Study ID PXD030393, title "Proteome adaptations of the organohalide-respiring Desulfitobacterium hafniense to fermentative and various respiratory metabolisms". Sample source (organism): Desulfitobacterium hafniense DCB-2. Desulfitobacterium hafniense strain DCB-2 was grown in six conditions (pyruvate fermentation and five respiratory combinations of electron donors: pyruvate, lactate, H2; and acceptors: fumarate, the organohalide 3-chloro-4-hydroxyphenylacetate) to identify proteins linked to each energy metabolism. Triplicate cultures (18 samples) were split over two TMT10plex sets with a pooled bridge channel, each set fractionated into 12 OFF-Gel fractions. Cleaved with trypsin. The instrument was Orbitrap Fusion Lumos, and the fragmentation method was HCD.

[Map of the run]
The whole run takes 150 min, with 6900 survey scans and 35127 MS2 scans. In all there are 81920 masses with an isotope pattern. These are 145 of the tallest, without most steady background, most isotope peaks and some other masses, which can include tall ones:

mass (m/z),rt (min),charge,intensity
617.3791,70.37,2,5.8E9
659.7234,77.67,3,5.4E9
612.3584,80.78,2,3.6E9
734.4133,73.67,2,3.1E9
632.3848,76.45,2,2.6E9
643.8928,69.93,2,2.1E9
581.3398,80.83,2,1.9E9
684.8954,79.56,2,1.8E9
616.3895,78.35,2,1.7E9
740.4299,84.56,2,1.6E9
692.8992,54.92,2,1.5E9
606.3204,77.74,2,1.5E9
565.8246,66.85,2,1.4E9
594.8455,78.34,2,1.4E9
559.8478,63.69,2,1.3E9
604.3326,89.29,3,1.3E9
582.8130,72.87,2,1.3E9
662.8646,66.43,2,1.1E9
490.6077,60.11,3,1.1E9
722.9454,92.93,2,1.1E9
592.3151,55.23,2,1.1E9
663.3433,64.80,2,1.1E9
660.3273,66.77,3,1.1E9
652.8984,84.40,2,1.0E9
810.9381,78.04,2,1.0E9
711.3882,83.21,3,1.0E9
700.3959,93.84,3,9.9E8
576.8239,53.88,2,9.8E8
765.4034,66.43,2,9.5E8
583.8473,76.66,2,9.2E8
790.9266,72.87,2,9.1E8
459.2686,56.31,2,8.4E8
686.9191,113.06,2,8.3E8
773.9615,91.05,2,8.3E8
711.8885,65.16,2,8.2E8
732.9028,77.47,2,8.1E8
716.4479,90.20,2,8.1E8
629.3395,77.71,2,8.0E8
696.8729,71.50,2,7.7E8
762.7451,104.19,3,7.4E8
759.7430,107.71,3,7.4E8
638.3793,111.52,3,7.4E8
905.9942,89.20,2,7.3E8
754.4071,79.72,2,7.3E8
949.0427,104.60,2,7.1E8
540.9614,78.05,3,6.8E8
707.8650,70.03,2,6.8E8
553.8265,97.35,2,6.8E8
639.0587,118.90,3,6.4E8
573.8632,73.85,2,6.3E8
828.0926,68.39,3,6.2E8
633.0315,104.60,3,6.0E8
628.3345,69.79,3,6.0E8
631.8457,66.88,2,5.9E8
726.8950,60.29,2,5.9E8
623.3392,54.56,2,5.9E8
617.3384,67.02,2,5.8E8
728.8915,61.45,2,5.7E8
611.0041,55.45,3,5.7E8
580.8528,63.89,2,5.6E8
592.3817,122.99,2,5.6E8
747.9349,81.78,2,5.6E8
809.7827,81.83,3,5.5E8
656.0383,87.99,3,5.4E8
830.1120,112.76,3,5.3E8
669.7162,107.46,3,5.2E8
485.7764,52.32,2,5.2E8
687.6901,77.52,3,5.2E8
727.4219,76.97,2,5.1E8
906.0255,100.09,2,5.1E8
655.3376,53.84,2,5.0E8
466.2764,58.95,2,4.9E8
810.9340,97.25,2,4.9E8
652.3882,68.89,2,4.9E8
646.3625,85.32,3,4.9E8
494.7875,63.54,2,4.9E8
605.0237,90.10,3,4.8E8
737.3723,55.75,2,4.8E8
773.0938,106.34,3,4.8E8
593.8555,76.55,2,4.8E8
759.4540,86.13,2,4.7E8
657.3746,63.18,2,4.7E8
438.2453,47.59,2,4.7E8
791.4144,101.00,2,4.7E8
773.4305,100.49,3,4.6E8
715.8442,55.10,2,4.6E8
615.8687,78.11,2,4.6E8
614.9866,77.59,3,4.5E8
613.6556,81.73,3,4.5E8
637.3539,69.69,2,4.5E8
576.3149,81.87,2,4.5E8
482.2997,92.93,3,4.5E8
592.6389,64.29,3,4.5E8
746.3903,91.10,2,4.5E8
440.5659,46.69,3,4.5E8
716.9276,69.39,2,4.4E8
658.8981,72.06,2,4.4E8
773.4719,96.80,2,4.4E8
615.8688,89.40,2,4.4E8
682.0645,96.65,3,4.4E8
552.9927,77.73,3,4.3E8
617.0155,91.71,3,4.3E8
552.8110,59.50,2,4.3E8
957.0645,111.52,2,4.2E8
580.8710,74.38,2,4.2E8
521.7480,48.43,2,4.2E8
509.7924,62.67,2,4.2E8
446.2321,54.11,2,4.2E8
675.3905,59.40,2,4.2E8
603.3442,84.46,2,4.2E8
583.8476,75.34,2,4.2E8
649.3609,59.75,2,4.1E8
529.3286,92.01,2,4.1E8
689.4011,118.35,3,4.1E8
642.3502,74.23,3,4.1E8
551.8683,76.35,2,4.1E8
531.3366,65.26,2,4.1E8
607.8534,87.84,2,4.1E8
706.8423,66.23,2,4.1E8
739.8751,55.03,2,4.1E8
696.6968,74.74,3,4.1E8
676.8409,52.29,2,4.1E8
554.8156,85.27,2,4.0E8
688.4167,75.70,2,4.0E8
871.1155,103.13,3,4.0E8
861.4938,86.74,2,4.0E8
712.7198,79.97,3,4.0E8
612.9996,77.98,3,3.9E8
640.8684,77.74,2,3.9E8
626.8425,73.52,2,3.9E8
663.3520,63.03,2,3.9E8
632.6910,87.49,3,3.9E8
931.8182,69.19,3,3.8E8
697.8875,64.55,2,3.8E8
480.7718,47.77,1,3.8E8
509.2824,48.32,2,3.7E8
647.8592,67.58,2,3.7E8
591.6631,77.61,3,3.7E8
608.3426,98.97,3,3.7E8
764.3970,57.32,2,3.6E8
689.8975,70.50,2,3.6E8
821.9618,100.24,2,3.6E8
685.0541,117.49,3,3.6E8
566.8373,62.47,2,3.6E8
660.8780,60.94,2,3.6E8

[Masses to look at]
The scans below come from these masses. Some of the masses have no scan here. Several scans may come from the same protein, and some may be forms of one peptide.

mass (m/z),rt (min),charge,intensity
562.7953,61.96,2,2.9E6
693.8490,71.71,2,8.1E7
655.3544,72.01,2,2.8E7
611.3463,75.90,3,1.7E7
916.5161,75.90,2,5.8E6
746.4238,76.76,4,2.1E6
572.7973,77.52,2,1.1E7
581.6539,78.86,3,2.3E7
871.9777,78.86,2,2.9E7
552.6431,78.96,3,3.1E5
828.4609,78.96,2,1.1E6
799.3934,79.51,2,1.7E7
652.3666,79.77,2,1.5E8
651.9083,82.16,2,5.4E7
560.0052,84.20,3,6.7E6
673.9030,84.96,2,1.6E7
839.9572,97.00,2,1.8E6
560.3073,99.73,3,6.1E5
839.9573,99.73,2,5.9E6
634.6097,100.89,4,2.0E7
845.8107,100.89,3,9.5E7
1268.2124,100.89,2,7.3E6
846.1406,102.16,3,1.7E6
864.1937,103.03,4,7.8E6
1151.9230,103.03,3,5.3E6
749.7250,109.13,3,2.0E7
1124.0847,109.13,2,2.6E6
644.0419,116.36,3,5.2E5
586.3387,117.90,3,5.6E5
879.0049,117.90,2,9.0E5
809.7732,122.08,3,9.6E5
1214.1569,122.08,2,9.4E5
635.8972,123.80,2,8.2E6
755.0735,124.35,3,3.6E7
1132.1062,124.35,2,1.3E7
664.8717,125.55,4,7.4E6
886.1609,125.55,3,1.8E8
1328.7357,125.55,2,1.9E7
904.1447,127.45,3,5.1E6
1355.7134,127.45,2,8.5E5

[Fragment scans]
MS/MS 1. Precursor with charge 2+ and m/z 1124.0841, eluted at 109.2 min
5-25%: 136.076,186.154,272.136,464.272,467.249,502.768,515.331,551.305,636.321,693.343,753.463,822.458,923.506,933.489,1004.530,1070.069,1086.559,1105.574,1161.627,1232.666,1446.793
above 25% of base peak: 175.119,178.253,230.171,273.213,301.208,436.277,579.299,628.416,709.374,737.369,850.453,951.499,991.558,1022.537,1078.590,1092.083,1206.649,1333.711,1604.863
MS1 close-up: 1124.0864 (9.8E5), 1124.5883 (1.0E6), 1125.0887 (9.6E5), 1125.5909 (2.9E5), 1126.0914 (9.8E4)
Peak annotations:
175.119: y1 +R
515.331: y4 +LLN
628.416: y5 +I
991.558: y8 +YAE
1078.590: y9 +S
301.208: b1 +[TMT6plex]-A
464.272: b2 +Y
579.299: b3 +D
636.321: b4 +G
737.369: b5 +T
850.453: b6 +I
951.499: b7 +T
1022.537: b8 +A
272.136: y2-NH3
1161.627: y10-CH4SO
1232.666: y11-CH4SO
1333.711: y12-CH4SO
1446.793: y13-CH4SO
1604.863: y15-CH4SO
933.489: b7-H2O
1004.530: b8-H2O
1105.574: b9-CH4SO
273.213: a1
436.277: a2
551.305: a3
709.374: a5
822.458: a6
923.506: a7
1092.083: p-CH4SO^2+
136.076: immonium Y
230.171: intact tag
Proposed peptides:
1) [TMT6plex]-AYDGTITAM[Oxidation]SYAEILLNR - 99%

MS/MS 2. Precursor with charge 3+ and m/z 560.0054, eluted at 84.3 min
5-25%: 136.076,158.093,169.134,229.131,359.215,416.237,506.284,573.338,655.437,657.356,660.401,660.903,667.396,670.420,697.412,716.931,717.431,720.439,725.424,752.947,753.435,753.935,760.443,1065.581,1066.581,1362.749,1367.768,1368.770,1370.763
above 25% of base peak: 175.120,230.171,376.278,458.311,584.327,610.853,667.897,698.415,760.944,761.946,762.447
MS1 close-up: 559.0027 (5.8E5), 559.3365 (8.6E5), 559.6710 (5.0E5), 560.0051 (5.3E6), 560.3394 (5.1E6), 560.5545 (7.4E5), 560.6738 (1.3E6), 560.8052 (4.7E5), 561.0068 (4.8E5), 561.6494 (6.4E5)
Peak annotations:
175.120: y1 +R
458.311: y4 +LVA
573.338: y5 +D
660.401: y9^2+
359.215: b1 +[TMT6plex]-E
506.284: b2 +F
610.853: b6^2+
667.396: b7^2+ +L
716.931: b8^2+ +V
158.093: y1-NH3
229.131: y2-NH3
230.171: intact tag
660.903: y9^2+ isotope
Proposed peptides:
1) [TMT6plex]-EFLK[TMT6plex]EDLVAR - 99%

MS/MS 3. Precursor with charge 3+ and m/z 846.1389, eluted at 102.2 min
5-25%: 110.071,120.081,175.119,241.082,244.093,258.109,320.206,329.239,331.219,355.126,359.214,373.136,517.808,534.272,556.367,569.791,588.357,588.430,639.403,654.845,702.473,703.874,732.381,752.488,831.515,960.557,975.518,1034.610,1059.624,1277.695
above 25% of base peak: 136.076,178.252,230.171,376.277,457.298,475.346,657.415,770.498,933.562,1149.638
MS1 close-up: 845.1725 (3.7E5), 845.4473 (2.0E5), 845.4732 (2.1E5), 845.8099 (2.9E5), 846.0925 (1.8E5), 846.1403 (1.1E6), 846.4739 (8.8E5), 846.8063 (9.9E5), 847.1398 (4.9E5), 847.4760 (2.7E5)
Peak annotations:
376.277: y1 +K[TMT6plex]
475.346: y2 +V
588.430: y3 +L
702.473: y4 +N
831.515: y5 +E
960.557: y6 +E
1059.624: y7 +V
329.239: b1 +[TMT6plex]-V
457.298: b2 +Q
556.367: b3 +V
657.415: b4 +T
770.498: b5 +I
933.562: b6 +Y
1034.610: b7 +T
1149.638: b8 +D
1277.695: b9 +Q
639.403: b4-H2O
752.488: b5-H2O
244.093: internal-DQ
258.109: internal-QQ[Deamidated]
373.136: internal-DQQ[Deamidated]
136.076: immonium Y
230.171: intact tag
Proposed peptides:
1) [TMT6plex]-VQVTIYTDQQ[Deamidated]AVEENLVK[TMT6plex] - 90%
2) [TMT6plex]-VQVTIYTDQ[Deamidated]QAVEENLVK[TMT6plex] - 5%
Too few site-determining ions to place the modification firmly.

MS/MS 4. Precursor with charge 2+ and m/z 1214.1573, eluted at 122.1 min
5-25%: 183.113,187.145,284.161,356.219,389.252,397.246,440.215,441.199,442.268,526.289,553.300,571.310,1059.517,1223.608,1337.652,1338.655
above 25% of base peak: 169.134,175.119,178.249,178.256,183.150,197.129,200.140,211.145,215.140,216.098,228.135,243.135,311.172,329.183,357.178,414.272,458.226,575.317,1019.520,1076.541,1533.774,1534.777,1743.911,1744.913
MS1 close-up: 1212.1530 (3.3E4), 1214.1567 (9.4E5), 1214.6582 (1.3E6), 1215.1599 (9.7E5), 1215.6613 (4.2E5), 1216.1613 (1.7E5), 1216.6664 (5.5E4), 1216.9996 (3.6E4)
Peak annotations:
175.119: y1 +R
389.252: y3 +TI
575.317: y5 +GE
1019.520: y9
1076.541: y10 +G
1223.608: y11 +F
1337.652: y12 +N
1533.774: y14 +PV
1743.911: y16 +PI
215.140: b2 +LT
329.183: b3 +N
442.268: b4 +I
571.310: b5 +E
1059.517: y10-NH3
197.129: b2-H2O
311.172: b3-H2O
553.300: b5-H2O
187.145: a2
414.272: a4
183.150: internal-IP-CO
200.140: internal-NI-CO
211.145: internal-IP
216.098: internal-TN
228.135: internal-NI
243.135: internal-IE
356.219: internal-IEI
357.178: internal-NIE
458.226: internal-TNIE
1338.655: y12 isotope
1534.777: y14 isotope
Proposed peptides:
1) LTNIEIPIPVNFGPAFEGETIR - 99%

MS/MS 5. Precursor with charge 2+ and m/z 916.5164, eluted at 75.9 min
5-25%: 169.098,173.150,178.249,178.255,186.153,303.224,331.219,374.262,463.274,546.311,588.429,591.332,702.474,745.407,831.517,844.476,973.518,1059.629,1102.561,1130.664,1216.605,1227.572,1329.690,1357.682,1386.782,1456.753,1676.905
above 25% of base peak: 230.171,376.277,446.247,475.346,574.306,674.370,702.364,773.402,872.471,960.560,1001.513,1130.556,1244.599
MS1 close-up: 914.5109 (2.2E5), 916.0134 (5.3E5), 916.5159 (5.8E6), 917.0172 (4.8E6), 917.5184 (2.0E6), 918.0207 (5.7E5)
Relative to scan 3, this peptide measures about 704.38 Da lighter. Recurring here: that scan's y1, y2, y3, y4, y5, y6 and y7.
Peak annotations:
376.277: y1 +K[TMT6plex]
475.346: y2 +V
588.429: y3 +L
702.474: y4 +N
831.517: y5 +E
960.560: y6 +E
1059.629: y7 +V
1130.664: y8 +A
1386.782: y10 +QQ
331.219: b1 +[TMT6plex]-T
446.247: b2 +D
574.306: b3 +Q
702.364: b4 +Q
773.402: b5 +A
872.471: b6 +V
1001.513: b7 +E
1130.556: b8 +E
1244.599: b9 +N
1357.682: b10 +L
1456.753: b11 +V
1227.572: b9-NH3
303.224: a1
546.311: a3
674.370: a4
745.407: a5
844.476: a6
973.518: a7
1102.561: a8
1216.605: a9
1329.690: a10
230.171: intact tag
Proposed peptides:
1) [TMT6plex]-TDQQAVEENLVK[TMT6plex] - 99%

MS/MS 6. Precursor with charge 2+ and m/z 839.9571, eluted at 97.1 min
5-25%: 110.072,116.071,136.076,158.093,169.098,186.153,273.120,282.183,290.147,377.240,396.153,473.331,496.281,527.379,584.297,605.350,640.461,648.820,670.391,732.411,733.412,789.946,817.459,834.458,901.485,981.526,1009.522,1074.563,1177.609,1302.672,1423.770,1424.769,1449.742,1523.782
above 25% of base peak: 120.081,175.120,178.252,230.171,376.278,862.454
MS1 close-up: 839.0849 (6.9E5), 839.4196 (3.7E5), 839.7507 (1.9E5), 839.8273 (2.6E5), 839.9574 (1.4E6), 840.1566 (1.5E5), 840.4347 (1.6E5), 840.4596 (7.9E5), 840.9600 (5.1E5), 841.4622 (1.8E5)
Peak annotations:
175.120: y1 +R
290.147: y2 +D
670.391: y6
817.459: y7 +F
1074.563: y9 +QE
1302.672: y10 +K[Succinyl]
377.240: b1 +[TMT6plex]-F
605.350: b2 +K[Succinyl]
733.412: b3 +Q
862.454: b4 +E
1009.522: b5 +F
1177.609: b7 +PA
158.093: y1-NH3
273.120: y2-NH3
834.458: a4
981.526: a5
282.183: internal-PAI
496.281: internal-PAIVD
120.081: immonium F
230.171: intact tag
Proposed peptides:
1) [TMT6plex]-FK[Succinyl]QEFPAIVDR - 90%

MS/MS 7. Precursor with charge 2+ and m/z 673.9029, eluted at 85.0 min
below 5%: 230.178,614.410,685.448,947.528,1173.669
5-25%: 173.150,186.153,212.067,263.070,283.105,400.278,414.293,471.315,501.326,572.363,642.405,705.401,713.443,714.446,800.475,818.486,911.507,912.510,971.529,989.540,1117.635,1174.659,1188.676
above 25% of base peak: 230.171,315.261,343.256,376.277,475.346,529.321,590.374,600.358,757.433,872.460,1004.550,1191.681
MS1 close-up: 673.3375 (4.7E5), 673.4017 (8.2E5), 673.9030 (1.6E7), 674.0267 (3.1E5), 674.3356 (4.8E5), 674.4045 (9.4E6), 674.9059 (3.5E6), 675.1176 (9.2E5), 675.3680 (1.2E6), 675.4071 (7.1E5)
Peak annotations:
376.277: y1 +K[TMT6plex]
475.346: y2 +V
590.374: y3 +D
705.401: y4 +D
818.486: y5 +L
947.528: y6 +E
1004.550: y7 +G
343.256: b1 +[TMT6plex]-L
400.278: b2 +G
529.321: b3 +E
642.405: b4 +L
757.433: b5 +D
872.460: b6 +D
971.529: b7 +V
572.363: y3-H2O
800.475: y5-H2O
315.261: a1
501.326: a3
614.410: a4
230.171: intact tag
Proposed peptides:
1) [TMT6plex]-LGELDDVK[TMT6plex] - 99%

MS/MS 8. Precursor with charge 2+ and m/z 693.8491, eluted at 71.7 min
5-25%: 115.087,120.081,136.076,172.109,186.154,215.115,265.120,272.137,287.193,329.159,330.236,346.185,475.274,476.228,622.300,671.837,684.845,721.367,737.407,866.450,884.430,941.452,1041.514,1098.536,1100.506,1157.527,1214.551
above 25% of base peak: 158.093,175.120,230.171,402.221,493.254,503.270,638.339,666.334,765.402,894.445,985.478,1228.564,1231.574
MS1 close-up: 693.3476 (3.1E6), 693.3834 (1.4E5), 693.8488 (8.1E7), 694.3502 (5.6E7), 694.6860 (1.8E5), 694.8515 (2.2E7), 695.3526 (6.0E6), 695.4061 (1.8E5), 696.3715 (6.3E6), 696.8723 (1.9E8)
Peak annotations:
175.120: y1 +R
346.185: y4 +GGG
493.254: y5 +F
622.300: y6 +E
721.367: y7 +V
884.430: y8 +Y
985.478: y9 +T
1100.506: y10 +D
287.193: b1 +[TMT6plex]-G
402.221: b2 +D
503.270: b3 +T
666.334: b4 +Y
765.402: b5 +V
894.445: b6 +E
1041.514: b7 +F
1098.536: b8 +G
158.093: y1-NH3
215.115: y2-NH3
272.137: y3-NH3
329.159: y4-NH3
476.228: y5-NH3
475.274: a3
638.339: a4
737.407: a5
866.450: a6
684.845: p-H2O^2+
265.120: internal-TY
120.081: immonium F
136.076: immonium Y
230.171: intact tag
Proposed peptides:
1) [TMT6plex]-GDTYVEFGGGR - 99%

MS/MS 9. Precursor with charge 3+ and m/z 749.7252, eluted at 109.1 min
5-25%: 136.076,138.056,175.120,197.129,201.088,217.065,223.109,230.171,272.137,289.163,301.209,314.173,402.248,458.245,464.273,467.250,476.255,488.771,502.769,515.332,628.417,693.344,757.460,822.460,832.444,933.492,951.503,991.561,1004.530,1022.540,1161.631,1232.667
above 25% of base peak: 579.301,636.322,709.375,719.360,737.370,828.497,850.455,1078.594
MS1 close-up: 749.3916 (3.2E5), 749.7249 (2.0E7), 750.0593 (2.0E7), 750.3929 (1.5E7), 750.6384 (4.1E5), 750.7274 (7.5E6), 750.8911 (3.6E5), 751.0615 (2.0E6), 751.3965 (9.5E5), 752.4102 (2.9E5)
Same neutral mass as scan 1, in a different charge state and at about the same time. The peaks in common include that scan's b6, b7, b8, y1, y4, y5, y8 and y9.
Peak annotations:
175.120: y1 +R
289.163: y2 +N
402.248: y3 +L
515.332: y4 +L
628.417: y5 +I
757.460: y6 +E
828.497: y7 +A
991.561: y8 +Y
1078.594: y9 +S
301.209: b1 +[TMT6plex]-A
464.273: b2 +Y
579.301: b3 +D
636.322: b4 +G
737.370: b5 +T
850.455: b6 +I
951.503: b7 +T
1022.540: b8 +A
272.137: y2-NH3
1161.631: y10-CH4SO
1232.667: y11-CH4SO
719.360: b5-H2O
832.444: b6-H2O
933.492: b7-H2O
1004.530: b8-H2O
709.375: a5
822.460: a6
201.088: internal-AE
314.173: internal-AEI
136.076: immonium Y
230.171: intact tag
Proposed peptides:
1) [TMT6plex]-AYDGTITAM[Oxidation]SYAEILLNR - 99%

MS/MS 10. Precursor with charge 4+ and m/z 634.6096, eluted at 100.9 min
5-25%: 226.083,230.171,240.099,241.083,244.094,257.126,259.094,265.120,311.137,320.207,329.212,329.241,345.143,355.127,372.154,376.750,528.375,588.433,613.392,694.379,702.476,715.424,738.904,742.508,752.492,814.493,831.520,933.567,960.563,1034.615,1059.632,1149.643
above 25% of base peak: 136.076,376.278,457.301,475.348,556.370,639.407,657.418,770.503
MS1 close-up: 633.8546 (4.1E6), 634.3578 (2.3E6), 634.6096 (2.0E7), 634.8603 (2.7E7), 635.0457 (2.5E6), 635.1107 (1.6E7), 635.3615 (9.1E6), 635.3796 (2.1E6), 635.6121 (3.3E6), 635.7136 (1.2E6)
Compared with scan 3, this peptide measures about 0.99 Da lighter. The peaks in common include scan 3's b8, y1, y2, y3, y4, y5, y6 and y7.
Peak annotations:
376.278: y1 +K[TMT6plex]
475.348: y2 +V
588.433: y3 +L
702.476: y4 +N
831.520: y5 +E
960.563: y6 +E
1059.632: y7 +V
329.241: b1 +[TMT6plex]-V
457.301: b2 +Q
556.370: b3 +V
657.418: b4 +T
770.503: b5 +I
933.567: b6 +Y
1034.615: b7 +T
1149.643: b8 +D
814.493: y5-NH3
639.407: b4-H2O
752.492: b5-H2O
528.375: a3
742.508: a5
241.083: internal-EE-H2O
244.094: internal-DQ
257.126: internal-QQ
259.094: internal-EE
265.120: internal-YT
345.143: internal-TDQ
372.154: internal-DQQ
136.076: immonium Y
230.171: intact tag
Proposed peptides:
1) [TMT6plex]-VQVTIYTDQQAVEENLVK[TMT6plex] - 99%

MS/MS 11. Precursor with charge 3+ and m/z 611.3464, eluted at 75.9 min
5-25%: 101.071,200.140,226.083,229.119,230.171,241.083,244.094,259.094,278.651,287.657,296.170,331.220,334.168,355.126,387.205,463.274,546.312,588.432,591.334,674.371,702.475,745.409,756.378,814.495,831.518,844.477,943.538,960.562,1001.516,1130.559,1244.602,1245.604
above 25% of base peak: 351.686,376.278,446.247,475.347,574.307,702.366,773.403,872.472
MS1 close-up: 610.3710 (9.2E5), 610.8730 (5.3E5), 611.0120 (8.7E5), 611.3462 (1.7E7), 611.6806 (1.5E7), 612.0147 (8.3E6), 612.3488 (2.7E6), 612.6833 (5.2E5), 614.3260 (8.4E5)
The same neutral mass as scan 5, in a different charge state and at about the same time. Shared peaks include that scan's b8, b9, y1, y2, y3, y4, y5 and y6.
Peak annotations:
376.278: y1 +K[TMT6plex]
475.347: y2 +V
588.432: y3 +L
702.475: y4 +N
831.518: y5 +E
960.562: y6 +E
331.220: b1 +[TMT6plex]-T
446.247: b2 +D
574.307: b3 +Q
702.366: b4 +Q
773.403: b5 +A
872.472: b6 +V
1001.516: b7 +E
1130.559: b8 +E
1244.602: b9 +N
814.495: y5-NH3
943.538: y6-NH3
756.378: b5-NH3
546.312: a3
674.371: a4
745.409: a5
844.477: a6
229.119: internal-VE
241.083: internal-EE-H2O
244.094: internal-DQ
259.094: internal-EE
101.071: immonium Q
230.171: intact tag
1245.604: b9 isotope
Proposed peptides:
1) [TMT6plex]-TDQQAVEENLVK[TMT6plex] - 99%

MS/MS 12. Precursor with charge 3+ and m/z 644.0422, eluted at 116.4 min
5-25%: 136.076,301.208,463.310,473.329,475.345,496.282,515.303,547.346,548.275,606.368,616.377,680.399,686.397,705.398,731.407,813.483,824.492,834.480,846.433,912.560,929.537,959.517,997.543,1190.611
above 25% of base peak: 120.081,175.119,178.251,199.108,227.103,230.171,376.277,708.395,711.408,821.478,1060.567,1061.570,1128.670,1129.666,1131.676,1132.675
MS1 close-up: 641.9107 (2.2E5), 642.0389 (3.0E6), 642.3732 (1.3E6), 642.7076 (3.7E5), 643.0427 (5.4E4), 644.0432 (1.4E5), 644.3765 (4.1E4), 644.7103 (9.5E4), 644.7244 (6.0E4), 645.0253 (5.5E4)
Against scan 7, this peptide measures about 583.31 Da heavier. Recurring here: scan 7's y1, y2 and y4.
Peak annotations:
376.277: y1 +K[TMT6plex]
475.345: y2 +V
705.398: y4 +DD
301.208: b1 +[TMT6plex]-A
547.346: b3 +FV
813.483: b5 +LH[Oxidation]
120.081: immonium F
230.171: intact tag
Proposed peptides:
1) [TMT6plex]-AFVLH[Oxidation]LGELDDVK[TMT6plex] - 65%
2) anything else - 35%

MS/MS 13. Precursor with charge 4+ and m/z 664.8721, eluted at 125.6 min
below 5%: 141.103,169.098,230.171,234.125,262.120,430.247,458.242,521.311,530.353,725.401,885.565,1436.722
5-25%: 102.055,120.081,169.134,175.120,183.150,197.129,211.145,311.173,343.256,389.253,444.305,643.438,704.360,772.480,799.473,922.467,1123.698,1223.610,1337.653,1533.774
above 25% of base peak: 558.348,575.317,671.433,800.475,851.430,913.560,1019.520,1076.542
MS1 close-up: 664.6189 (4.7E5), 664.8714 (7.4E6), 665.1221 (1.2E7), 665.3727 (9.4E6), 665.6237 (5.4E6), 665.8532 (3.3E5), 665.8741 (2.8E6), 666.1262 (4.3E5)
Relative to scan 4, the neutral mass is about 229.16 Da heavier. Recurring here: that scan's y1, y3, y5, y9, y10, y11, y12 and y14. Moved by the same mass: scan 4's b2 to 444.305, b3 to 558.348, b4 to 671.433, b5 to 800.475.
Peak annotations:
175.120: y1 +R
389.253: y3 +TI
575.317: y5 +GE
704.360: y6 +E
851.430: y7 +F
922.467: y8 +A
1019.520: y9 +P
1076.542: y10 +G
1223.610: y11 +F
1337.653: y12 +N
1436.722: y13 +V
1533.774: y14 +P
343.256: b1 +[TMT6plex]-L
444.305: b2 +T
558.348: b3 +N
671.433: b4 +I
800.475: b5 +E
913.560: b6 +I
1123.698: b8 +PI
530.353: a3
643.438: a4
772.480: a5
885.565: a6
141.103: internal-PA-CO
169.098: internal-PA
169.134: internal-PV-CO
183.150: internal-IP-CO
197.129: internal-PV
211.145: internal-IP
234.125: internal-NF-CO
262.120: internal-NF
311.173: internal-PVN
458.242: internal-PVNF
521.311: internal-PIPVN
102.055: immonium E
120.081: immonium F
230.171: intact tag
Proposed peptides:
1) [TMT6plex]-LTNIEIPIPVNFGPAFEGETIR - 99%

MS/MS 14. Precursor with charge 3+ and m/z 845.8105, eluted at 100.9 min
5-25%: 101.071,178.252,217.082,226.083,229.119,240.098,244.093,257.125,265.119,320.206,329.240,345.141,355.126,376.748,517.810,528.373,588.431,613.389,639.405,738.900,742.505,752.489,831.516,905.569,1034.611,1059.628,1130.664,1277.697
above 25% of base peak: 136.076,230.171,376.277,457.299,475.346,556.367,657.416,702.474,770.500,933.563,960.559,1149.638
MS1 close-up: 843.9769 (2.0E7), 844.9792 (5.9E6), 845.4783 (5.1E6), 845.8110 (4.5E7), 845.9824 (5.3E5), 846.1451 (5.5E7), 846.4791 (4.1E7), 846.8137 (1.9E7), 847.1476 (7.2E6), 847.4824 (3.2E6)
The same neutral mass as scan 10, in a different charge state and at about the same time. Shared peaks include that scan's b8, y1, y2, y3, y4, y5, y6 and y7.
Peak annotations:
376.277: y1 +K[TMT6plex]
475.346: y2 +V
588.431: y3 +L
702.474: y4 +N
831.516: y5 +E
960.559: y6 +E
1059.628: y7 +V
1130.664: y8 +A
329.240: b1 +[TMT6plex]-V
457.299: b2 +Q
556.367: b3 +V
657.416: b4 +T
770.500: b5 +I
933.563: b6 +Y
1034.611: b7 +T
1149.638: b8 +D
1277.697: b9 +Q
639.405: b4-H2O
752.489: b5-H2O
528.373: a3
742.505: a5
905.569: a6
217.082: internal-TD
229.119: internal-VE
244.093: internal-DQ
257.125: internal-QQ
265.119: internal-YT
345.141: internal-TDQ
101.071: immonium Q
136.076: immonium Y
230.171: intact tag
Proposed peptides:
1) [TMT6plex]-VQVTIYTDQQAVEENLVK[TMT6plex] - 99%

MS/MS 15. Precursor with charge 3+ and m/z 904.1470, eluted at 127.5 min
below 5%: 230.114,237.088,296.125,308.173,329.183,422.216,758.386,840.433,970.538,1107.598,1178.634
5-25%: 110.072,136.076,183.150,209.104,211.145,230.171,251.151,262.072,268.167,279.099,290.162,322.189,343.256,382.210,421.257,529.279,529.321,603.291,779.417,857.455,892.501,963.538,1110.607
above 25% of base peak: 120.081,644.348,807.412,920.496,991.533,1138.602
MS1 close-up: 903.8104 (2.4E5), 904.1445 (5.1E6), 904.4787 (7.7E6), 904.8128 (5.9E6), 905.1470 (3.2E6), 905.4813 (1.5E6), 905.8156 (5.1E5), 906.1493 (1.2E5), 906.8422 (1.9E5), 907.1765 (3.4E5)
Peak annotations:
296.125: y2 +NY
603.291: y5 +HAV
343.256: b1 +[TMT6plex]-I
529.321: b3 +GE
644.348: b4 +D
807.412: b5 +Y
920.496: b6 +I
991.533: b7 +A
1138.602: b8 +F
279.099: y2-NH3
779.417: a5
892.501: a6
963.538: a7
1110.607: a8
183.150: internal-PL-CO
209.104: internal-HA
211.145: internal-PL
230.114: internal-TQ
251.151: internal-IH
268.167: internal-PLG
308.173: internal-HAV
322.189: internal-IHA
329.183: internal-TQV
382.210: internal-PLGN
421.257: internal-VIHA
422.216: internal-HAVN
529.279: internal-PLGNF
110.072: immonium H
120.081: immonium F
136.076: immonium Y
230.171: intact tag
Proposed peptides:
1) [TMT6plex]-IGEDYIAFPLGNFTQVIHAVNY - 90%

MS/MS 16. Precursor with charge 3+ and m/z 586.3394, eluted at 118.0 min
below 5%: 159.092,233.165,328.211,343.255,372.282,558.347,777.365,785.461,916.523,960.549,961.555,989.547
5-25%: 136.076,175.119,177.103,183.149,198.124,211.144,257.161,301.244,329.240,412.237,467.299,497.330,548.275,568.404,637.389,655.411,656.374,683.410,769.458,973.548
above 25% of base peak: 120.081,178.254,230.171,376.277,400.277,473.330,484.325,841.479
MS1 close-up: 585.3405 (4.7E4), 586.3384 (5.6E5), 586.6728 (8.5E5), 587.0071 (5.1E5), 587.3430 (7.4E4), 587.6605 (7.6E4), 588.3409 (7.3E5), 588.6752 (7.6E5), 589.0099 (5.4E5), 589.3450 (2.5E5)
Peak annotations:
175.119: y1 +R
484.325: y4 +PIV
656.374: y6 +GD
769.458: y7 +L
916.523: y8 +F
973.548: y9 +G
329.240: b1 +[TMT6plex]-V
400.277: b2 +A
497.330: b3 +P
683.410: b4 +W
841.479: b6 +TG
257.161: y2-NH3
467.299: y4-NH3
301.244: a1
372.282: a2
655.411: a4
183.149: internal-PI-CO
211.144: internal-PI
120.081: immonium F
159.092: immonium W
230.171: intact tag
Proposed peptides:
1) [TMT6plex]-VAPWTGFLGDPIVR - 99%

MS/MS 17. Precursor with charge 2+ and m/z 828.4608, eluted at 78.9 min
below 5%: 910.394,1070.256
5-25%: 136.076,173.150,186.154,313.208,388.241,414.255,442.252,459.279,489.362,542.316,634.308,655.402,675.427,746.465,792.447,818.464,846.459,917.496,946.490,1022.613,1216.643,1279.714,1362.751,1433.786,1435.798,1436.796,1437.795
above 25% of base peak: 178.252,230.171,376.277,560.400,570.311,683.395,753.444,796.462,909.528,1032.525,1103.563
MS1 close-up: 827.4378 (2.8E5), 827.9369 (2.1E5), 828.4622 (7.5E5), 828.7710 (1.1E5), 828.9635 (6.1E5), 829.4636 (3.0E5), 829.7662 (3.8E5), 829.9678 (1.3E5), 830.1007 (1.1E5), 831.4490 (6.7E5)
Peak annotations:
376.277: y1 +K[TMT6plex]
489.362: y2 +I
560.400: y3 +A
675.427: y4 +D
746.465: y5 +A
909.528: y6 +Y
1022.613: y7 +I
1279.714: y9 +EQ
634.308: b3 +[TMT6plex]-M[Oxidation]EQ
442.252: b2-CH4SO
570.311: b3-CH4SO
683.395: b4-CH4SO
846.459: b5-CH4SO
917.496: b6-CH4SO
1032.525: b7-CH4SO
1103.563: b8-CH4SO
1216.643: b9-CH4SO
796.462: p-CH4SO^2+
136.076: immonium Y
230.171: intact tag
Proposed peptides:
1) [TMT6plex]-M[Oxidation]EQIYADAIK[TMT6plex] - 99%

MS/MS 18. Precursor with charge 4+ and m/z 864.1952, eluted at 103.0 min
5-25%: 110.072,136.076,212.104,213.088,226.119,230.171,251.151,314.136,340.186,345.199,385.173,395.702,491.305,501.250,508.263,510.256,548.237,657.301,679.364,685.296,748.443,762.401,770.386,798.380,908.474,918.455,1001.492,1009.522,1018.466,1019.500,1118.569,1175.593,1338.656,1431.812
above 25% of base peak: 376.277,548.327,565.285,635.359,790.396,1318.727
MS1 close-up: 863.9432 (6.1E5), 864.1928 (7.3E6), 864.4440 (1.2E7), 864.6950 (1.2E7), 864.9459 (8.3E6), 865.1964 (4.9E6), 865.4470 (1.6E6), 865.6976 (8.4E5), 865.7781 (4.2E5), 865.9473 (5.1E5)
Peak annotations:
376.277: y1 +K[TMT6plex]
491.305: y2 +D
548.327: y3 +G
635.359: y4 +S
748.443: y5 +L
908.474: y6 +C[Carbamidomethyl]
1009.522: y7 +T
1318.727: y10 +PVI
1431.812: y11 +L
345.199: b1 +[TMT6plex]-D
508.263: b2 +Y
565.285: b3 +G
790.396: b5 +PQ
918.455: b6 +Q
1019.500: b7 +T
1118.569: b8 +V
1175.593: b9 +G
1338.656: b10 +Y
1001.492: b7-H2O
762.401: a5
213.088: internal-PD
226.119: internal-PQ
251.151: internal-HL
314.136: internal-PDT
385.173: internal-PDTA
548.237: internal-PDTAY
685.296: internal-PDTAYH
110.072: immonium H
136.076: immonium Y
230.171: intact tag
Proposed peptides:
1) [TMT6plex]-DYGPQQTVGYPDTAYHLPVITC[Carbamidomethyl]LSGDK[TMT6plex] - 99%

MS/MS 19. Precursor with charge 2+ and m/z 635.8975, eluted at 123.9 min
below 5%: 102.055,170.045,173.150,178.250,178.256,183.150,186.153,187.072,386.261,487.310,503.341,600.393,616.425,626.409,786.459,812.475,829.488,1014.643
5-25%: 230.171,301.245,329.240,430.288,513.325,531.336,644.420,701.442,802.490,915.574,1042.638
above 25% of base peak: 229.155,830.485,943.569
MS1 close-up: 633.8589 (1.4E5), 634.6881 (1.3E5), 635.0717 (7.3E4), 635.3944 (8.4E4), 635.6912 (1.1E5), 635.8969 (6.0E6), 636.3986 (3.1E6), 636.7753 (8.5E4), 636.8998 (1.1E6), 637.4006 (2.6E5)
Peak annotations:
229.155: y2 +PL
329.240: b1 +[TMT6plex]-V
430.288: b2 +T
531.336: b3 +T
644.420: b4 +L
701.442: b5 +G
830.485: b6 +E
943.569: b7 +L
1042.638: b8 +V
513.325: b3-H2O
626.409: b4-H2O
812.475: b6-H2O
301.245: a1
503.341: a3
616.425: a4
802.490: a6
915.574: a7
1014.643: a8
187.072: internal-GE
102.055: immonium E
230.171: intact tag
Proposed peptides:
1) [TMT6plex]-VTTLGELVPL - 99%

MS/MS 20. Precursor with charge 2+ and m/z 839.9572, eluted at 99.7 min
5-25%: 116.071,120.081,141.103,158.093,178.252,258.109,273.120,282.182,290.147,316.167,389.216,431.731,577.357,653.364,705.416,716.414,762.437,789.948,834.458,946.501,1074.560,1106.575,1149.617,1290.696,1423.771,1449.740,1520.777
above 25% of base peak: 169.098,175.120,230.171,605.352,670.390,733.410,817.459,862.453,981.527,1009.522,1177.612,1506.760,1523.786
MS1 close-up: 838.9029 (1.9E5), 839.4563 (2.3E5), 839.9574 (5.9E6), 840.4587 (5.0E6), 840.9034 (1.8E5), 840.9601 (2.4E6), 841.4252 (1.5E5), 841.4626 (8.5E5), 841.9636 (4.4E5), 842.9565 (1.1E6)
Same precursor as scan 6, but 3 min later. Recurring here: scan 6's b4, b5, b7, y1, y2, y6, y7 and y9.
Peak annotations:
175.120: y1 +R
290.147: y2 +D
389.216: y3 +V
670.390: y6 +PAI
817.459: y7 +F
946.501: y8 +E
1074.560: y9 +Q
605.352: b2 +[TMT6plex]-FK[Succinyl]
733.410: b3 +Q
862.453: b4 +E
1009.522: b5 +F
1106.575: b6 +P
1177.612: b7 +A
1290.696: b8 +I
158.093: y1-NH3
273.120: y2-NH3
653.364: y6-NH3
577.357: a2
705.416: a3
834.458: a4
981.527: a5
1149.617: a7
141.103: internal-PA-CO
169.098: internal-PA
258.109: internal-QE
282.182: internal-PAI
316.167: internal-FPA
120.081: immonium F
230.171: intact tag
Proposed peptides:
1) [TMT6plex]-FK[Succinyl]QEFPAIVDR - 90%

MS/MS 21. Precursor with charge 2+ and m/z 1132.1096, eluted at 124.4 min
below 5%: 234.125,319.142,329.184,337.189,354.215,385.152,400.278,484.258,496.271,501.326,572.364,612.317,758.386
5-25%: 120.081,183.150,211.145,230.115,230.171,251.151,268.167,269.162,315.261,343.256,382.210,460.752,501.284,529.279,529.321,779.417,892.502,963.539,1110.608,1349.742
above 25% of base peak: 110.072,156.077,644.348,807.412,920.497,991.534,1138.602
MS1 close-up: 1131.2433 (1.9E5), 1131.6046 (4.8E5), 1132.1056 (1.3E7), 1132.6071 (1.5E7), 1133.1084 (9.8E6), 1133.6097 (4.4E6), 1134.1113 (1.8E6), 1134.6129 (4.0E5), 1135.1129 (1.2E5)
Relative to scan 15, this peptide measures about 447.21 Da lighter. The peaks in common include that scan's b1, b3, b4, b5, b6, b7 and b8. Shifted by that mass: that scan's y5 to 156.077 (y1 here).
Peak annotations:
156.077: y1 +H
269.162: y2 +I
343.256: b1 +[TMT6plex]-I
400.278: b2 +G
529.321: b3 +E
644.348: b4 +D
807.412: b5 +Y
920.497: b6 +I
991.534: b7 +A
1138.602: b8 +F
251.151: y2-H2O
315.261: a1
501.326: a3
779.417: a5
892.502: a6
963.539: a7
1110.608: a8
183.150: internal-PL-CO
211.145: internal-PL
230.115: internal-TQ
268.167: internal-PLG
319.142: internal-GNF
329.184: internal-TQV
382.210: internal-PLGN
529.279: internal-PLGNF
110.072: immonium H
120.081: immonium F
230.171: intact tag
Proposed peptides:
1) [TMT6plex]-IGEDYIAFPLGNFTQVIH - 99%

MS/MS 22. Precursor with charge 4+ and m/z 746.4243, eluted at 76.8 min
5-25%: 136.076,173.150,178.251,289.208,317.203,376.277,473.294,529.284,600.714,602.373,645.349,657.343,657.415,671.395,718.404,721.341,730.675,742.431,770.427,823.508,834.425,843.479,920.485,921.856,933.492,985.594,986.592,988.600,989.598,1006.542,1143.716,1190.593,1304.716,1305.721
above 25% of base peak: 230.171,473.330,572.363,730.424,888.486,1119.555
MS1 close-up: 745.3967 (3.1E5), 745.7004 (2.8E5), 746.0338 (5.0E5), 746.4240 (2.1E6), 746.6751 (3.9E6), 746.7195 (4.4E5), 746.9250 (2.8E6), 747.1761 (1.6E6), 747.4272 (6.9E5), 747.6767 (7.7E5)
Peak annotations:
376.277: y1 +K[TMT6plex]
473.330: y2 +P
602.373: y3 +E
1143.716: y6 +PSK[TMT6plex]
572.363: y6^2+
600.714: y10^3+
317.203: b1 +[TMT6plex]-S
721.341: b4 +M[Oxidation]EQ
834.425: b5 +I
920.485: b12^2+
529.284: b3-CH4SO
657.343: b4-CH4SO
770.427: b5-CH4SO
933.492: b6-CH4SO
1119.555: b8-CH4SO
1190.593: b9-CH4SO
289.208: a1
730.424: p-CH4SO^4+
657.415: internal-DAIK[TMT6plex]
671.395: internal-PSK[TMT6plex]E
136.076: immonium Y
230.171: intact tag
730.675: p-CH4SO^4+ isotope
Proposed peptides:
1) [TMT6plex]-SM[Oxidation]EQIYADAIK[TMT6plex]DPSK[TMT6plex]EPK[TMT6plex] - 90%

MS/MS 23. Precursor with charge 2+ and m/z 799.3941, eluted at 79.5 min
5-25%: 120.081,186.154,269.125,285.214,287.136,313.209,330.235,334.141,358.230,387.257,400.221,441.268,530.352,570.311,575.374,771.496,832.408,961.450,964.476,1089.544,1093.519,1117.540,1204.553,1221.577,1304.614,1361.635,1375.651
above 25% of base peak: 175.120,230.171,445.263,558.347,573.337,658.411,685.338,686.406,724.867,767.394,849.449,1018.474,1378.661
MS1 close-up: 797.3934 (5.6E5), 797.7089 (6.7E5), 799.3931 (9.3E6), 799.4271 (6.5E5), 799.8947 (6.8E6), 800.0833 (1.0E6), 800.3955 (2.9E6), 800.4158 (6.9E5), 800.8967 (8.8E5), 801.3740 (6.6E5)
Peak annotations:
175.120: y1 +R
573.337: y5
849.449: y7 +FE
964.476: y8 +D
1093.519: y9 +E
1221.577: y10 +Q
287.136: y2-NH3
400.221: y3-NH3
1204.553: y10-NH3
441.268: b2-CH4SO
570.311: b3-CH4SO
685.338: b4-CH4SO
832.408: b5-CH4SO
961.450: b6-CH4SO
1018.474: b7-CH4SO
1117.540: b8-CH4SO
767.394: p-CH4SO^2+
334.141: internal-FEG
120.081: immonium F
230.171: intact tag
Proposed peptides:
1) [TMT6plex]-M[Oxidation]QEDFEGVLER - 99%

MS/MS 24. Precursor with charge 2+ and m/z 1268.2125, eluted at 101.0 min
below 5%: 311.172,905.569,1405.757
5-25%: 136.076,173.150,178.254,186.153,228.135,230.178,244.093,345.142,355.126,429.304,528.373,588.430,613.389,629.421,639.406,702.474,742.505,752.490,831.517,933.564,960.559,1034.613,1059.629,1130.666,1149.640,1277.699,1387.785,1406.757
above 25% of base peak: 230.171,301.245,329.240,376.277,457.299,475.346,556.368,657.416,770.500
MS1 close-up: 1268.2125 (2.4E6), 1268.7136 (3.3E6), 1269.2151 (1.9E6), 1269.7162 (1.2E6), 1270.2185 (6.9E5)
The same neutral mass as scan 14, in a different charge state and at about the same time. Recurring here: scan 14's y1, y2, y3, y4, y5, y6, y7 and y8.
Peak annotations:
376.277: y1 +K[TMT6plex]
475.346: y2 +V
588.430: y3 +L
702.474: y4 +N
831.517: y5 +E
960.559: y6 +E
1059.629: y7 +V
1130.666: y8 +A
329.240: b1 +[TMT6plex]-V
457.299: b2 +Q
556.368: b3 +V
657.416: b4 +T
770.500: b5 +I
933.564: b6 +Y
1034.613: b7 +T
1149.640: b8 +D
1277.699: b9 +Q
1405.757: b10 +Q
639.406: b4-H2O
752.490: b5-H2O
301.245: a1
429.304: a2
528.373: a3
629.421: a4
742.505: a5
905.569: a6
228.135: internal-QV
244.093: internal-DQ
345.142: internal-TDQ
136.076: immonium Y
230.171: intact tag
1406.757: b10 isotope
Proposed peptides:
1) [TMT6plex]-VQVTIYTDQQAVEENLVK[TMT6plex] - 99%

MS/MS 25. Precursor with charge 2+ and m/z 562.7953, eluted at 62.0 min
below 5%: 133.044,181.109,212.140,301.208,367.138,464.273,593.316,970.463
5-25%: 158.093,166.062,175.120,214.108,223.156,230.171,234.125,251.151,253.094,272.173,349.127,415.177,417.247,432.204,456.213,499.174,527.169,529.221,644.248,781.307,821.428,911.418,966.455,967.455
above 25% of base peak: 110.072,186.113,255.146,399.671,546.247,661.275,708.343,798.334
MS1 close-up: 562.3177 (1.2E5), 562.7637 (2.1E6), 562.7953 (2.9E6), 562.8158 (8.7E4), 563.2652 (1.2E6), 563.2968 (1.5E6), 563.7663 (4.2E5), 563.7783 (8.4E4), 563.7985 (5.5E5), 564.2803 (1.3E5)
Peak annotations:
175.120: y1 +R
417.247: y3 +LE
301.208: b1 +[TMT6plex]-A
464.273: b2 +Y
593.316: b3 +E
708.343: b4 +D
821.428: b5 +L
158.093: y1-NH3
230.171: intact tag
Proposed peptides:
1) [TMT6plex]-AYEDLER - 90%

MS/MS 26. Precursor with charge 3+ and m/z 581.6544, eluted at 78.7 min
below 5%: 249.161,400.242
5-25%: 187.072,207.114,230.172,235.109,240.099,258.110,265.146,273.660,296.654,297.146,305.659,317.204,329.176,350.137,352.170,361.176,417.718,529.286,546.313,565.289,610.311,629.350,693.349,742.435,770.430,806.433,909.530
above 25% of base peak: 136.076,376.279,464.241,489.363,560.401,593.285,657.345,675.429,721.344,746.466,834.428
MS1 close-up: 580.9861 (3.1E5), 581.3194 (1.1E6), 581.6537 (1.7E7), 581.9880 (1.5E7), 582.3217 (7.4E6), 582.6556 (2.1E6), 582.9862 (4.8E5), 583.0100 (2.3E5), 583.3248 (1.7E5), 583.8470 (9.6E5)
Compared with scan 17, this peptide measures about 87.03 Da heavier. Shared peaks include that scan's y1, y2, y3, y4, y5 and y6. Moved by the same mass: scan 17's b3 to 721.344 (b4 here).
Peak annotations:
376.279: y1 +K[TMT6plex]
489.363: y2 +I
560.401: y3 +A
675.429: y4 +D
746.466: y5 +A
909.530: y6 +Y
317.204: b1 +[TMT6plex]-S
464.241: b2 +M[Oxidation]
593.285: b3 +E
721.344: b4 +Q
834.428: b5 +I
400.242: b2-CH4SO
529.286: b3-CH4SO
657.345: b4-CH4SO
770.430: b5-CH4SO
565.289: a3
693.349: a4
806.433: a5
187.072: internal-AD
207.114: internal-YA-CO
235.109: internal-YA
240.099: internal-EQ-H2O
258.110: internal-EQ
350.137: internal-YAD
136.076: immonium Y
230.172: intact tag
Proposed peptides:
1) [TMT6plex]-SM[Oxidation]EQIYADAIK[TMT6plex] - 99%

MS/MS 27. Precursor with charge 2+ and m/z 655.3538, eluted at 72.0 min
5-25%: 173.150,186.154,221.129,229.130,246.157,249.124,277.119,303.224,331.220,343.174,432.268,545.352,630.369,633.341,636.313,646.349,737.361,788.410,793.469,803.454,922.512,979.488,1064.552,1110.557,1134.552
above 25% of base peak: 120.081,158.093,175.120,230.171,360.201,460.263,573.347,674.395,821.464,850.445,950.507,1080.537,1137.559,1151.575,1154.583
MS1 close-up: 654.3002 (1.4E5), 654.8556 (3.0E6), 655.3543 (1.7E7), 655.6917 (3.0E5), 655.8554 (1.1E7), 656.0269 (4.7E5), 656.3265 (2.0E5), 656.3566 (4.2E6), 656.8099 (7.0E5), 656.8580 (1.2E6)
Peak annotations:
175.120: y1 +R
246.157: y2 +A
360.201: y3 +N
636.313: y5 +FE
737.361: y6 +T
850.445: y7 +L
979.488: y8 +E
331.220: b1 +[TMT6plex]-T
460.263: b2 +E
573.347: b3 +L
674.395: b4 +T
821.464: b5 +F
950.507: b6 +E
1064.552: b7 +N
158.093: y1-NH3
229.130: y2-NH3
343.174: y3-NH3
803.454: b5-H2O
303.224: a1
432.268: a2
545.352: a3
793.469: a5
922.512: a6
646.349: p-H2O^2+
221.129: internal-TF-CO
249.124: internal-TF
277.119: internal-FE
120.081: immonium F
230.171: intact tag
Proposed peptides:
1) [TMT6plex]-TELTFENAR - 99%

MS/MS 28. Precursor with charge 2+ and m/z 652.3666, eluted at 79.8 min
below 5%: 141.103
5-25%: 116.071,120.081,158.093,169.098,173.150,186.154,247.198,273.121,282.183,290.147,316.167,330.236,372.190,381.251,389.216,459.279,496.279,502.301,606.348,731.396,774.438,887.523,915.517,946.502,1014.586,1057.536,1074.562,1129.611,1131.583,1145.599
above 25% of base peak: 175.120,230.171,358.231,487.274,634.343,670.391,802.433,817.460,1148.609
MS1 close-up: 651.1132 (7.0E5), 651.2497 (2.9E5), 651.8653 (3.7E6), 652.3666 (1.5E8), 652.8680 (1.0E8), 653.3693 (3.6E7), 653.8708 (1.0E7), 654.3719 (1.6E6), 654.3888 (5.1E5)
Against scan 6, the neutral mass is about 375.18 Da lighter. The peaks in common include scan 6's y1, y2, y6 and y7. Moved by the same mass: scan 6's b3 to 358.231 (b1 here), b4 to 487.274 (b2 here), b5 to 634.343 (b3 here), b7 to 802.433 (b5 here).
Peak annotations:
175.120: y1 +R
290.147: y2 +D
389.216: y3 +V
502.301: y4 +I
670.391: y6 +PA
817.460: y7 +F
946.502: y8 +E
358.231: b1 +[TMT6plex]-Q
487.274: b2 +E
634.343: b3 +F
731.396: b4 +P
802.433: b5 +A
915.517: b6 +I
1014.586: b7 +V
1129.611: b8 +D
158.093: y1-NH3
273.121: y2-NH3
372.190: y3-NH3
330.236: a1
459.279: a2
606.348: a3
774.438: a5
887.523: a6
141.103: internal-PA-CO
169.098: internal-PA
282.183: internal-PAI
316.167: internal-FPA
381.251: internal-PAIV
496.279: internal-PAIVD
120.081: immonium F
230.171: intact tag
Proposed peptides:
1) [TMT6plex]-QEFPAIVDR - 99%

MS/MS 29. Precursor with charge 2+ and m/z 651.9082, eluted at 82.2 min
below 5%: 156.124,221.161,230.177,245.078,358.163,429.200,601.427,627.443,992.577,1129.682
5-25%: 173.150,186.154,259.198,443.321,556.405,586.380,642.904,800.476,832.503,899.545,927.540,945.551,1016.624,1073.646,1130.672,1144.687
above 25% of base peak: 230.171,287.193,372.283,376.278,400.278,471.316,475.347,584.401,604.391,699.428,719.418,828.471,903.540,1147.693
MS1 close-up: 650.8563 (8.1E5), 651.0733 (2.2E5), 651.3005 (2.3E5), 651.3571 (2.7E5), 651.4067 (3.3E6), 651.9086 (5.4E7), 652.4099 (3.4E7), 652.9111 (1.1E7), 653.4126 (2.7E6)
Peak annotations:
376.278: y1 +K[TMT6plex]
475.347: y2 +V
604.391: y3 +E
719.418: y4 +D
832.503: y5 +I
903.540: y6 +A
1016.624: y7 +L
287.193: b1 +[TMT6plex]-G
400.278: b2 +L
471.316: b3 +A
584.401: b4 +I
699.428: b5 +D
828.471: b6 +E
927.540: b7 +V
586.380: y3-H2O
259.198: a1
372.283: a2
443.321: a3
556.405: a4
800.476: a6
899.545: a7
642.904: p-H2O^2+
245.078: internal-DE
358.163: internal-IDE
429.200: internal-AIDE
230.171: intact tag
Proposed peptides:
1) [TMT6plex]-GLAIDEVK[TMT6plex] - 99%

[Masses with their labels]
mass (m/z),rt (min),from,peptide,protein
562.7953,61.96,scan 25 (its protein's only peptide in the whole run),[TMT6plex]-AYEDLER,"Transcriptional regulator, GntR family (B8FSU5) (rests on one peptide)"
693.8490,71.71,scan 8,[TMT6plex]-GDTYVEFGGGR,CO-methylating acetyl-CoA synthase (B8FXA2)
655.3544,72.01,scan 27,[TMT6plex]-TELTFENAR,CO-methylating acetyl-CoA synthase (B8FXA2)
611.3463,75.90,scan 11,[TMT6plex]-TDQQAVEENLVK[TMT6plex],CO-methylating acetyl-CoA synthase (B8FXA2)
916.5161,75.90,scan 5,[TMT6plex]-TDQQAVEENLVK[TMT6plex],CO-methylating acetyl-CoA synthase (B8FXA2)
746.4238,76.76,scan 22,[TMT6plex]-SM[Oxidation]EQIYADAIK[TMT6plex]DPSK[TMT6plex]EPK[TMT6plex],CO-methylating acetyl-CoA synthase (B8FXA2)
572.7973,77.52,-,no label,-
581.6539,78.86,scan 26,[TMT6plex]-SM[Oxidation]EQIYADAIK[TMT6plex],CO-methylating acetyl-CoA synthase (B8FXA2)
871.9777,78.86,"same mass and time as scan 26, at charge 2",[TMT6plex]-SM[Oxidation]EQIYADAIK[TMT6plex],CO-methylating acetyl-CoA synthase (B8FXA2)
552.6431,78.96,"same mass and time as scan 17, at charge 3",[TMT6plex]-M[Oxidation]EQIYADAIK[TMT6plex],CO-methylating acetyl-CoA synthase (B8FXA2)
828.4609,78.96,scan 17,[TMT6plex]-M[Oxidation]EQIYADAIK[TMT6plex],CO-methylating acetyl-CoA synthase (B8FXA2)
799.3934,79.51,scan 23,[TMT6plex]-M[Oxidation]QEDFEGVLER,CO-methylating acetyl-CoA synthase (B8FXA2)
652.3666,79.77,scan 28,[TMT6plex]-QEFPAIVDR,CO-methylating acetyl-CoA synthase (B8FXA2)
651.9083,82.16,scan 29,[TMT6plex]-GLAIDEVK[TMT6plex],CO-methylating acetyl-CoA synthase (B8FXA2)
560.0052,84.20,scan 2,[TMT6plex]-EFLK[TMT6plex]EDLVAR,CO-methylating acetyl-CoA synthase (B8FXA2)
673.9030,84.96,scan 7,[TMT6plex]-LGELDDVK[TMT6plex],CO-methylating acetyl-CoA synthase (B8FXA2)
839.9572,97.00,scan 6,[TMT6plex]-FK[Succinyl]QEFPAIVDR,CO-methylating acetyl-CoA synthase (B8FXA2)
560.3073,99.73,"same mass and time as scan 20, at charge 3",[TMT6plex]-FK[Succinyl]QEFPAIVDR,CO-methylating acetyl-CoA synthase (B8FXA2)
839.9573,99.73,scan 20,[TMT6plex]-FK[Succinyl]QEFPAIVDR,CO-methylating acetyl-CoA synthase (B8FXA2)
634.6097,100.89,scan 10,[TMT6plex]-VQVTIYTDQQAVEENLVK[TMT6plex],CO-methylating acetyl-CoA synthase (B8FXA2)
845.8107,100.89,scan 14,[TMT6plex]-VQVTIYTDQQAVEENLVK[TMT6plex],CO-methylating acetyl-CoA synthase (B8FXA2)
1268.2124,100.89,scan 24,[TMT6plex]-VQVTIYTDQQAVEENLVK[TMT6plex],CO-methylating acetyl-CoA synthase (B8FXA2)
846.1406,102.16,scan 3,[TMT6plex]-VQVTIYTDQQ[Deamidated]AVEENLVK[TMT6plex] (site uncertain),CO-methylating acetyl-CoA synthase (B8FXA2)
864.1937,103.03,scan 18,[TMT6plex]-DYGPQQTVGYPDTAYHLPVITC[Carbamidomethyl]LSGDK[TMT6plex],CO-methylating acetyl-CoA synthase (B8FXA2)
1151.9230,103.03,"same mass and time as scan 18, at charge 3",[TMT6plex]-DYGPQQTVGYPDTAYHLPVITC[Carbamidomethyl]LSGDK[TMT6plex],CO-methylating acetyl-CoA synthase (B8FXA2)
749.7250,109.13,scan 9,[TMT6plex]-AYDGTITAM[Oxidation]SYAEILLNR,CO-methylating acetyl-CoA synthase (B8FXA2)
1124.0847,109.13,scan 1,[TMT6plex]-AYDGTITAM[Oxidation]SYAEILLNR,CO-methylating acetyl-CoA synthase (B8FXA2)
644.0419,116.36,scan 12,[TMT6plex]-AFVLH[Oxidation]LGELDDVK[TMT6plex] (uncertain),"CO-methylating acetyl-CoA synthase (B8FXA2), if the peptide is right"
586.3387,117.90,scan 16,[TMT6plex]-VAPWTGFLGDPIVR,CO-methylating acetyl-CoA synthase (B8FXA2)
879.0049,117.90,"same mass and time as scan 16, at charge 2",[TMT6plex]-VAPWTGFLGDPIVR,CO-methylating acetyl-CoA synthase (B8FXA2)
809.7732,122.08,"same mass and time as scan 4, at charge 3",LTNIEIPIPVNFGPAFEGETIR,CO-methylating acetyl-CoA synthase (B8FXA2)
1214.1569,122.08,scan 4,LTNIEIPIPVNFGPAFEGETIR,CO-methylating acetyl-CoA synthase (B8FXA2)
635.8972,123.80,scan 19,[TMT6plex]-VTTLGELVPL,CO-methylating acetyl-CoA synthase (B8FXA2)
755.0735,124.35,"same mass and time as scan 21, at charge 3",[TMT6plex]-IGEDYIAFPLGNFTQVIH,CO-methylating acetyl-CoA synthase (B8FXA2)
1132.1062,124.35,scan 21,[TMT6plex]-IGEDYIAFPLGNFTQVIH,CO-methylating acetyl-CoA synthase (B8FXA2)
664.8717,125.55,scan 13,[TMT6plex]-LTNIEIPIPVNFGPAFEGETIR,CO-methylating acetyl-CoA synthase (B8FXA2)
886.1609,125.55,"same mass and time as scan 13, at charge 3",[TMT6plex]-LTNIEIPIPVNFGPAFEGETIR,CO-methylating acetyl-CoA synthase (B8FXA2)
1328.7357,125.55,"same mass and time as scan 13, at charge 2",[TMT6plex]-LTNIEIPIPVNFGPAFEGETIR,CO-methylating acetyl-CoA synthase (B8FXA2)
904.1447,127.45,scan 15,[TMT6plex]-IGEDYIAFPLGNFTQVIHAVNY,CO-methylating acetyl-CoA synthase (B8FXA2)
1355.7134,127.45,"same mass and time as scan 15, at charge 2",[TMT6plex]-IGEDYIAFPLGNFTQVIHAVNY,CO-methylating acetyl-CoA synthase (B8FXA2)

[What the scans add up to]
- Scans 1, 2, 3, 4, 5, 6, 7, 8, 9, 10, 11, 13, 14, 15, 16, 17, 18, 19, 20, 21, 22, 23, 24, 26, 27, 28 and 29: 20 peptides of CO-methylating acetyl-CoA synthase (Dhaf_2797, B8FXA2). These scans cover residues 2-19, 25-42, 46-82, 92-100, 126-139, 197-218, 252-259, 310-331, 333-343, 392-402, 449-477, 551-558 and 673-682 of its 726 residues. Scan 12 may belong here too.